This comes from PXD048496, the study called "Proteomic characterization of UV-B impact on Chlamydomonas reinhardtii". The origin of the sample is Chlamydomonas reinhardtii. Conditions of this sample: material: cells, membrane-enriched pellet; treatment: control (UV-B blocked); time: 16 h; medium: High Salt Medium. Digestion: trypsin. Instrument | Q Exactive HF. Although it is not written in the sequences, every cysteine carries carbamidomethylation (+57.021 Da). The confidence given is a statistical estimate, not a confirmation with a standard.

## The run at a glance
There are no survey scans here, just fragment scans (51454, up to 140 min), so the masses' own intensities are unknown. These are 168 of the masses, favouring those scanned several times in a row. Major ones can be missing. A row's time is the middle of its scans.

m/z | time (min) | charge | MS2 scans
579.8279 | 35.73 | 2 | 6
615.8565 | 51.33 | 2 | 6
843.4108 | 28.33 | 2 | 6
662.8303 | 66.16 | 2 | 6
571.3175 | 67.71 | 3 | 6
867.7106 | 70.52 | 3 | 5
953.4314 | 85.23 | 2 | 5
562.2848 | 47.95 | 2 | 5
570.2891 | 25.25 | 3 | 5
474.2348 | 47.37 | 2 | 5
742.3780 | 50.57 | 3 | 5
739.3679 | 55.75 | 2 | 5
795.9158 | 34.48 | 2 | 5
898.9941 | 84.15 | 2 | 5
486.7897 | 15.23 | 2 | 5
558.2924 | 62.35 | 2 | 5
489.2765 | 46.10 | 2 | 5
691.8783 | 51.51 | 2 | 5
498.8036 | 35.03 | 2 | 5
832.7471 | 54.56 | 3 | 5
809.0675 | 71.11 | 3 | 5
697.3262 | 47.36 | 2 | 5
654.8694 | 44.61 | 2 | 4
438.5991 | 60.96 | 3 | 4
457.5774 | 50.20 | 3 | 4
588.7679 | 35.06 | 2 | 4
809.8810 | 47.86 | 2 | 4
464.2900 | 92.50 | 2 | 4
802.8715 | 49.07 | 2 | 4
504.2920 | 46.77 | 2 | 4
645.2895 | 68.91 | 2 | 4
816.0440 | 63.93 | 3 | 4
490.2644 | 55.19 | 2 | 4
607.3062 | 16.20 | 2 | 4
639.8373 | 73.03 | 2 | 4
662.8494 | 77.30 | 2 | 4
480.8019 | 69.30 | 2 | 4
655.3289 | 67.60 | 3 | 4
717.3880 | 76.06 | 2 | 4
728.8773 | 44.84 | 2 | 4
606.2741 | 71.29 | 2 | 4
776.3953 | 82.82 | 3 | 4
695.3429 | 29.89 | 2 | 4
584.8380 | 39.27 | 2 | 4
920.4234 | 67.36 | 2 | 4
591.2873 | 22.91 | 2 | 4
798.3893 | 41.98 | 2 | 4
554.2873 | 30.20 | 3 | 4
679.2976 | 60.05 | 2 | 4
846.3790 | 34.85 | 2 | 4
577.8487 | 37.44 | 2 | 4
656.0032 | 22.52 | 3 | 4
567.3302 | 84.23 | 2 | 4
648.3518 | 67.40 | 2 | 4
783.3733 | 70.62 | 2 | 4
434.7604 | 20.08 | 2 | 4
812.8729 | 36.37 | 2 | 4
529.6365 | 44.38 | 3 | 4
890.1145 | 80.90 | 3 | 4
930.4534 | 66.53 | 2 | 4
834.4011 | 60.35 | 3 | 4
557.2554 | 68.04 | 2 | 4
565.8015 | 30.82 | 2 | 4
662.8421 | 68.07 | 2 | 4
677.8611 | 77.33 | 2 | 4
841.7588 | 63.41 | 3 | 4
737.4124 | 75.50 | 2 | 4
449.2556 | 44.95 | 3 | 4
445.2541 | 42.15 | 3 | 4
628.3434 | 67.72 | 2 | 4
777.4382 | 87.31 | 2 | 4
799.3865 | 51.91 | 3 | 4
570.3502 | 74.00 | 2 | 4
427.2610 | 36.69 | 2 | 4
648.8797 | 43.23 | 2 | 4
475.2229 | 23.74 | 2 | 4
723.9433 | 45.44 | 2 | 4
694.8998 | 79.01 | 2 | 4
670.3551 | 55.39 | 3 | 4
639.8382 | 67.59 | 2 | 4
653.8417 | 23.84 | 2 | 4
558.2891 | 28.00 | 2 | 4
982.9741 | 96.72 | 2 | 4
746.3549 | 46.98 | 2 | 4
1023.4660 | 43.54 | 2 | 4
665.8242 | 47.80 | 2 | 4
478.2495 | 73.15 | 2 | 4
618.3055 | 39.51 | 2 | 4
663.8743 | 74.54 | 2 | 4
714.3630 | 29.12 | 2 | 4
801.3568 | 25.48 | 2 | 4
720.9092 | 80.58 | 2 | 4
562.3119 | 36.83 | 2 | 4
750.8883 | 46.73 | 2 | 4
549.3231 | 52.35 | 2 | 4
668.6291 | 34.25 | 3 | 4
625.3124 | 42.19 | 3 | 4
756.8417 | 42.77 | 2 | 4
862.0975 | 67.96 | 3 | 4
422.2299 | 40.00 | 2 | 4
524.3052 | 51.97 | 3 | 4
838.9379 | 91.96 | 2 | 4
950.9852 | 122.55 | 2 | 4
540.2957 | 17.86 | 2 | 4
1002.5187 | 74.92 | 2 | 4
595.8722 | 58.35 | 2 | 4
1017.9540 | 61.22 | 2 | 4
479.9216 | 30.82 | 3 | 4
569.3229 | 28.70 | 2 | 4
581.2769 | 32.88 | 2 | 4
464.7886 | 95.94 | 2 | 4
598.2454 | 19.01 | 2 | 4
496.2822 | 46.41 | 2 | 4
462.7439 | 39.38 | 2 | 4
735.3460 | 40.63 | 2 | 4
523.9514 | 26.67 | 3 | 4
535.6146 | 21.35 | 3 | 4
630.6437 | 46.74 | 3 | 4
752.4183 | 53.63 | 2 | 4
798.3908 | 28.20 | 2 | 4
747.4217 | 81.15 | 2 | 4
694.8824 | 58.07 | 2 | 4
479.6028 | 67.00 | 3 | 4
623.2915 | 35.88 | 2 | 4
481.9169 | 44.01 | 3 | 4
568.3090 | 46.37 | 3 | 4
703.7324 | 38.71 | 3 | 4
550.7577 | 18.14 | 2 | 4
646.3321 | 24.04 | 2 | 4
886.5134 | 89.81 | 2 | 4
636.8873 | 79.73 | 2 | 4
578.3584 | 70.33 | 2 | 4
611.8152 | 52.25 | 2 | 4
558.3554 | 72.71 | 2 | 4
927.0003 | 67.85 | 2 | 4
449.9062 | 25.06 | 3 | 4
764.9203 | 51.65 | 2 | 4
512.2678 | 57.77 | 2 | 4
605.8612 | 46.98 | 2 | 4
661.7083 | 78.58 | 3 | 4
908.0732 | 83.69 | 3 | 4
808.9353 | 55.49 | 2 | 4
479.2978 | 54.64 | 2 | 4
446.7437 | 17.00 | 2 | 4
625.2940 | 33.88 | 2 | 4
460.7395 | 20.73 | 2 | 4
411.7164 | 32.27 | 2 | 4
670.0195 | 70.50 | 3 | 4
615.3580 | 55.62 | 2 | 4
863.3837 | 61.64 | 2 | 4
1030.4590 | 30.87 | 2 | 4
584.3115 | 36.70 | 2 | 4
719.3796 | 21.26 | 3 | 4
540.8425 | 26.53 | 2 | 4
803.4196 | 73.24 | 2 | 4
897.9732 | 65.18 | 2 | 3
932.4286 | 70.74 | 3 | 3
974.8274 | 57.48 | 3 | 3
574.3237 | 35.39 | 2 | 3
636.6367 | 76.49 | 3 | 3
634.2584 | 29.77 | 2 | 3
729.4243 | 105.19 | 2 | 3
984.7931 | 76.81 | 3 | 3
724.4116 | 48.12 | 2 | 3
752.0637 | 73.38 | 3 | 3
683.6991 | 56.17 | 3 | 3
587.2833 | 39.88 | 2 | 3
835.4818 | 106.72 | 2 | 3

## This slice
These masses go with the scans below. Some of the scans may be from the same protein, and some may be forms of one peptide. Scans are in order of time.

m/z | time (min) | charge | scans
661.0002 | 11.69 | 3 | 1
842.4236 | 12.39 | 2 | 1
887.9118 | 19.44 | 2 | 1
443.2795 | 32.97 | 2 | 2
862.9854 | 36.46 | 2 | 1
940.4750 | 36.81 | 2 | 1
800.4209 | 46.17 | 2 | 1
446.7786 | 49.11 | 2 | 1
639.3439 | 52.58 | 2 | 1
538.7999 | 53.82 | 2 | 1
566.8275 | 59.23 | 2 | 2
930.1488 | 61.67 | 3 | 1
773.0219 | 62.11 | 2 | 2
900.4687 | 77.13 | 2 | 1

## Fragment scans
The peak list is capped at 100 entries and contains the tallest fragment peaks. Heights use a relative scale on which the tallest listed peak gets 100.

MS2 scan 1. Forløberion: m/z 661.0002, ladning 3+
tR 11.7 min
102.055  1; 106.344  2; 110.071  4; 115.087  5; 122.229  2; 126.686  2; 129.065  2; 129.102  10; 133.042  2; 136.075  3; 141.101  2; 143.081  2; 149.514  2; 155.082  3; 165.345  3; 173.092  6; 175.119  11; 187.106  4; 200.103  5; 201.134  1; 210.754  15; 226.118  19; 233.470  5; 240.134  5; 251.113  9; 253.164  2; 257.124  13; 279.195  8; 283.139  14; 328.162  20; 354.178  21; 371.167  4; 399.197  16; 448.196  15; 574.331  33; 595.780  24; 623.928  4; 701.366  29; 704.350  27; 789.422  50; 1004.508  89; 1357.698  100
What each peak is: {"y1": 175.12, "y5": 574.33, "y7": 789.42, "y9": 1004.51, "b2": 143.08, "b3": 200.10, "b4": 257.12, "b5": 328.16, "b6": 399.20, "a2": 115.09, "AG internal": 129.07, "PQ internal": 226.12, "AAP internal": 240.13, "QPQ internal": 354.18}
Leading candidate: AAGGAAPQPQQSQSQSQLAR, 99%
Source protein: DAAF9 N-terminal domain-containing protein (CHLRE_11g467556v5, A0A2K3D7A4)

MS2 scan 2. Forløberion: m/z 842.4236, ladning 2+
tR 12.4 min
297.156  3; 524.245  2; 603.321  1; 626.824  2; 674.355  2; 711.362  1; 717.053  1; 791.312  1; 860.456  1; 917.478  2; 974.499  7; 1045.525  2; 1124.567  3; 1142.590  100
What each peak is: {"y7": 603.32, "y8": 674.36, "y10": 860.46, "y11": 917.48, "y12": 974.50, "y14": 1142.59, "y15-H2O^2": 626.82, "y17-NH3^2": 711.36, "b6-H2O": 524.25, "PAQ internal": 297.16}
Leading candidate: TGSPAQPAGGSVAASAGAAR, 90%
Source protein: MI domain-containing protein (CHLRE_17g696250v5, A0A2K3CNL9)

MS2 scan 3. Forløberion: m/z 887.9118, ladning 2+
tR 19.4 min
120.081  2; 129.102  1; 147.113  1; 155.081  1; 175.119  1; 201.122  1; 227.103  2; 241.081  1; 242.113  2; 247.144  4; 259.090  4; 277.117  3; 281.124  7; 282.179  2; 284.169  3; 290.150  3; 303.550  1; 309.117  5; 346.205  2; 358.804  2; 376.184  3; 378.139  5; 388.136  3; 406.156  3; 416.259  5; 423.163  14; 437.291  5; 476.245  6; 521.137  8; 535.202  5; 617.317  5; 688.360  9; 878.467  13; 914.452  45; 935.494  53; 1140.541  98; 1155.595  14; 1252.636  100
What each peak is: {"y1": 147.11, "y4": 346.21, "y7": 617.32, "y8": 688.36, "y10": 914.45, "y12": 1140.54, "b2": 247.14, "b3": 376.18, "y1-H2O": 129.10, "y2-NH3": 201.12, "FEE internal": 406.16, "FEEE internal": 535.20, "imm(F)": 120.08}
Leading candidate: VFEEEPEPEAAAEAGAK picked at isotope +1, 99%
Source protein: Methionine synthase reductase (CHLRE_16g683550v5, A0A2K3CUX5)

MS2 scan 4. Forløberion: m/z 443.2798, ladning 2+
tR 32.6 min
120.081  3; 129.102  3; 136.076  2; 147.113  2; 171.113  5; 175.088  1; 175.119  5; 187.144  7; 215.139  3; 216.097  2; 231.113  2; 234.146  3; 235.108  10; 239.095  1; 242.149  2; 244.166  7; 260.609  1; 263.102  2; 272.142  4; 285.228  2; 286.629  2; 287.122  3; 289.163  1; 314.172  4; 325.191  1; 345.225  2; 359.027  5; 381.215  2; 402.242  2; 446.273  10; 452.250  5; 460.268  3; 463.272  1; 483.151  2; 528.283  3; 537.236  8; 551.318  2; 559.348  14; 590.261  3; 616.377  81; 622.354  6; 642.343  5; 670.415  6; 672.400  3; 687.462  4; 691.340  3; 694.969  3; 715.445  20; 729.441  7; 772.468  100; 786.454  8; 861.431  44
What each peak is: {"y1": 175.12, "y3": 345.23, "y4": 446.27, "y6": 616.38, "y7": 715.45, "y8": 772.47, "b2": 171.11, "LT-CO internal": 187.14, "LT internal": 215.14}
Leading candidate: IGVGLTLGR, 99%
Source protein: MI domain-containing protein (CHLRE_17g696250v5, A0A2K3CNL9)

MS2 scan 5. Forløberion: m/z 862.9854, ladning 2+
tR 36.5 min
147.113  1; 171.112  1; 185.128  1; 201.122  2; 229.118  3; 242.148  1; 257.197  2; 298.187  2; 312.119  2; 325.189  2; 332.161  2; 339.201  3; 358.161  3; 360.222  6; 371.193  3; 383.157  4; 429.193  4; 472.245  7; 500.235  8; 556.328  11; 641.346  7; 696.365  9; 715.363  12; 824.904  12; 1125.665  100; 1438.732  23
What each peak is: {"y1": 147.11, "y13": 1125.67, "b2": 229.12, "b3": 358.16, "b5": 500.24, "a2": 201.12, "AV internal": 171.11, "LA internal": 185.13, "AAV internal": 242.15, "AAVP internal": 339.20, "EAAV internal": 371.19}
Leading candidate: VEEAAVPVAATGGAAVLAK picked at isotope +1, 90%
Source protein: Methionine synthase reductase (CHLRE_16g683550v5, A0A2K3CUX5)

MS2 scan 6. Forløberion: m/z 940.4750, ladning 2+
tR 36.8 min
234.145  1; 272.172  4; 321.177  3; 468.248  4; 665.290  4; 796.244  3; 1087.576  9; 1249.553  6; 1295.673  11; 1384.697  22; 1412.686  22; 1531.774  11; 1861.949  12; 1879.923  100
What each peak is: {"y2": 234.15, "y3": 321.18, "y4": 468.25, "y12": 1295.67, "b14": 1412.69, "a14": 1384.70}
Leading candidate: (pyro)-QASSEVSLRPTSSVFSSK, 60%
Source protein: MI domain-containing protein (CHLRE_17g696250v5, A0A2K3CNL9), if the peptide is right

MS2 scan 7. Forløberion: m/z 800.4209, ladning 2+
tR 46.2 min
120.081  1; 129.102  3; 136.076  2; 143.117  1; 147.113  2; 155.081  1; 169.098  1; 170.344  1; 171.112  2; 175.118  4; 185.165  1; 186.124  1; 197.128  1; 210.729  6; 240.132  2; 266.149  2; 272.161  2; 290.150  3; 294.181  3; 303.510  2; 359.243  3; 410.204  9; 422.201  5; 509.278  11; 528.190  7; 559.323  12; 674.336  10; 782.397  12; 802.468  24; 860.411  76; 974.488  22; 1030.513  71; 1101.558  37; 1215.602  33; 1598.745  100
What each peak is: {"y1": 175.12, "y3": 359.24, "y5": 559.32, "y6": 674.34, "y8": 860.41, "y10": 1030.51, "y11": 1101.56, "y12": 1215.60, "b2": 171.11, "y8-NH3^2": 422.20, "a2": 143.12, "GLT internal": 272.16}
Leading candidate: LGLTNAGLGEDAEALR, 99%
Source protein: Copper transport protein (COPT1, Q0ZB34)

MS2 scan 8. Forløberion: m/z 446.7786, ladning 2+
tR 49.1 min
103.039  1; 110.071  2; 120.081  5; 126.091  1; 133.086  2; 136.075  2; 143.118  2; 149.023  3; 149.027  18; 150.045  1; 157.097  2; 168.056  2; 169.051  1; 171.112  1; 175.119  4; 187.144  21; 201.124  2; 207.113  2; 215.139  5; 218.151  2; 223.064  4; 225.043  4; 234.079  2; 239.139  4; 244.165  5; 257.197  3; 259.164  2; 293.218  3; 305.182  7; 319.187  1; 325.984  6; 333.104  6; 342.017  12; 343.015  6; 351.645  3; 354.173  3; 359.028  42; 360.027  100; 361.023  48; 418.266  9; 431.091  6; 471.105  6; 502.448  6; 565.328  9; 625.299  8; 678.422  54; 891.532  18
What each peak is: {"y2": 218.15, "y3": 305.18, "y4": 418.27, "y5": 565.33, "y6": 678.42, "b2": 215.14, "y2-NH3": 201.12, "a2": 187.14, "imm(F)": 120.08}
Leading candidate: TLLFLSAK, 99%
Source protein: Methionine synthase reductase (CHLRE_16g683550v5, A0A2K3CUX5)

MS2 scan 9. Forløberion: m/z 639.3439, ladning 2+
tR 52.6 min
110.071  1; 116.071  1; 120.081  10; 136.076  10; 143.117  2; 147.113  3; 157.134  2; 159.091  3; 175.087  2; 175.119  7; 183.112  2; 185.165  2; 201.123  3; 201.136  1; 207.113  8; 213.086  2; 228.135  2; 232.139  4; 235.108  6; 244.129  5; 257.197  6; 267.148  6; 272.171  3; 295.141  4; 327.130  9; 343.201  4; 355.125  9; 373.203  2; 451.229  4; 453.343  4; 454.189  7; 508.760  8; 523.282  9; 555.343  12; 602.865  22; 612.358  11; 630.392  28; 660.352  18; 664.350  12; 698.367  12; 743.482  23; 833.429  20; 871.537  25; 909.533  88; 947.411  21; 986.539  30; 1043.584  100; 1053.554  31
What each peak is: {"y1": 175.12, "y2": 232.14, "y6": 630.39, "y7": 743.48, "y8": 871.54, "y10": 1043.58, "b2": 235.11, "a2": 207.11, "imm(Y)": 136.08}
Leading candidate: YAGDQLTALIGR, 99%
Source protein: Uncharacterized protein (CHLRE_08g366150v5, A0A2K3DGW4)

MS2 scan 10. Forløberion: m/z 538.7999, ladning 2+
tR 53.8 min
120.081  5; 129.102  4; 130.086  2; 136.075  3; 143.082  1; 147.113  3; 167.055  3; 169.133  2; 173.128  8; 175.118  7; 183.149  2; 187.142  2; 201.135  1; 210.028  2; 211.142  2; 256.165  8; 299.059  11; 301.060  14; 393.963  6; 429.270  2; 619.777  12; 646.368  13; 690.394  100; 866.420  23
What each peak is: {"y1": 175.12, "y6": 690.39, "b2": 143.08, "b3": 256.17, "imm(F)": 120.08}
Leading candidate: AALMPGIFTR, 90%
Source protein: Uncharacterized protein (CHLRE_07g326250v5, A0A2K3DJI9)

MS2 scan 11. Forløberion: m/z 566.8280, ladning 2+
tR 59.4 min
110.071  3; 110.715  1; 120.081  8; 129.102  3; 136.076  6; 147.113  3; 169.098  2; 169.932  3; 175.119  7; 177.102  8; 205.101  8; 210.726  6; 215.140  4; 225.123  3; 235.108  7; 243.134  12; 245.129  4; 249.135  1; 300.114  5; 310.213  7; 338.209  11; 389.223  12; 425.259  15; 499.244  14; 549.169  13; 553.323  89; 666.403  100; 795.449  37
What each peak is: {"y1": 175.12, "y3": 425.26, "y5": 553.32, "y6": 666.40, "y7": 795.45, "b2": 225.12, "b3": 338.21, "y7-H2O^2": 389.22, "a3": 310.21, "LE-CO internal": 215.14, "LE internal": 243.13, "imm(H)": 110.07}
Leading candidate: (pyro)-QLLELGAHIR, 99%
Source protein: Flavanone 4-reductase (CHLRE_13g569350v5, A0A2K3CZN9)

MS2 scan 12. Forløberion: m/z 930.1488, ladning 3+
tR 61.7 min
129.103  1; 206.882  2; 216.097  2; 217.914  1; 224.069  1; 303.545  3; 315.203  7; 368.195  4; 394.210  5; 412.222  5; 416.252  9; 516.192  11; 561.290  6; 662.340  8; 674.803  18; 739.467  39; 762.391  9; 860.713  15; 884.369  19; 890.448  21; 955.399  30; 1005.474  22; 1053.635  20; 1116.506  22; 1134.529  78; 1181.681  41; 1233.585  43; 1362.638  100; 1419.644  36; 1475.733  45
What each peak is: {"y3": 315.20, "y4": 416.25, "y7": 739.47, "y11": 1053.64, "y13": 1181.68, "b5": 516.19, "b9": 884.37, "b10": 955.40, "y1-H2O": 129.10, "b16-H2O": 1419.64, "AGS internal": 216.10, "PAAAT internal": 412.22}
Leading candidate: AGEEEPAEAAPAAATAAVGAGSAVPLITPAK, 90%
Source protein: Uncharacterized protein (CHLRE_07g326250v5, A0A2K3DJI9)

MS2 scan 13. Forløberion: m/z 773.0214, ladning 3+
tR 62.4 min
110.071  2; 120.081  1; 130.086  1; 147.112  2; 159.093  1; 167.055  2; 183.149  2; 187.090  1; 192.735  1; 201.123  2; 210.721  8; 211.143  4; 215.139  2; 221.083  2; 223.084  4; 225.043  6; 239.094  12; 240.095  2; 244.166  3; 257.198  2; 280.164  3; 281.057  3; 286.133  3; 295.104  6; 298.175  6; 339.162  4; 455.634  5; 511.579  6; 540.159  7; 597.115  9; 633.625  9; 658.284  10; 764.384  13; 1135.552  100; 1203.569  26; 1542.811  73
What each peak is: nothing assigned
Leading candidate: not identified

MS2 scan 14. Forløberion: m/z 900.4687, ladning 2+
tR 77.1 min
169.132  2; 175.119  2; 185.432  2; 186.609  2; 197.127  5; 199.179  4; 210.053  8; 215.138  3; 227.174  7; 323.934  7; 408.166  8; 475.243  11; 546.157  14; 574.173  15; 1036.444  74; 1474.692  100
What each peak is: {"y1": 175.12, "y3": 475.24, "y8": 1036.44, "y12": 1474.69, "b2": 227.17, "a2": 199.18, "VP-CO internal": 169.13, "VP internal": 197.13}
Leading candidate: IIVPVELGYPEDNWR, 90%
Source protein: peptidylprolyl isomerase (CHLRE_12g534700v5, A0A2K3D521)

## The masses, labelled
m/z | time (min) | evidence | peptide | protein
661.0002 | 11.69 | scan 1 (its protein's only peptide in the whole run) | AAGGAAPQPQQSQSQSQLAR | DAAF9 N-terminal domain-containing protein (A0A2K3D7A4) (rests on one peptide)
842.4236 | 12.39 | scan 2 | TGSPAQPAGGSVAASAGAAR | MI domain-containing protein (A0A2K3CNL9)
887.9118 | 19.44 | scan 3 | VFEEEPEPEAAAEAGAK picked at isotope +1 | Methionine synthase reductase (A0A2K3CUX5)
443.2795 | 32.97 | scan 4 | IGVGLTLGR | MI domain-containing protein (A0A2K3CNL9)
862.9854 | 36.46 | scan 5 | VEEAAVPVAATGGAAVLAK picked at isotope +1 | Methionine synthase reductase (A0A2K3CUX5)
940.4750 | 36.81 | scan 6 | (pyro)-QASSEVSLRPTSSVFSSK (uncertain) | MI domain-containing protein (A0A2K3CNL9), if the peptide is right
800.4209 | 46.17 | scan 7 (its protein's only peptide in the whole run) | LGLTNAGLGEDAEALR | COPT1 (rests on one peptide)
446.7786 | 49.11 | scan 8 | TLLFLSAK | Methionine synthase reductase (A0A2K3CUX5)
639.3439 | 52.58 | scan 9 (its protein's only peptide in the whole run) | YAGDQLTALIGR | Uncharacterized protein (A0A2K3DGW4) (rests on one peptide)
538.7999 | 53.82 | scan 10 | AALMPGIFTR | Uncharacterized protein (A0A2K3DJI9)
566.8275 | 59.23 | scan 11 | (pyro)-QLLELGAHIR | Flavanone 4-reductase (A0A2K3CZN9)
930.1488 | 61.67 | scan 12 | AGEEEPAEAAPAAATAAVGAGSAVPLITPAK | Uncharacterized protein (A0A2K3DJI9)
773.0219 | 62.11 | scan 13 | not assigned | -
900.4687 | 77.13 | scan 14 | IIVPVELGYPEDNWR | peptidylprolyl isomerase (A0A2K3D521)

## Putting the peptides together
- Scans 2 and 4: 2 peptides of MI domain-containing protein (CHLRE_17g696250v5, A0A2K3CNL9). These scans cover residues 981-989 and 1506-1525 of its 1774 residues. Scan 6 may belong here too.
- Scans 3, 5 and 8: 3 peptides of Methionine synthase reductase (CHLRE_16g683550v5, A0A2K3CUX5). These scans cover residues 659-677, 1145-1161 and 1487-1494 of its 1772 residues.
- Scans 10 and 12: 2 peptides of Uncharacterized protein (CHLRE_07g326250v5, A0A2K3DJI9). These scans cover residues 76-85 and 199-229 of its 235 residues.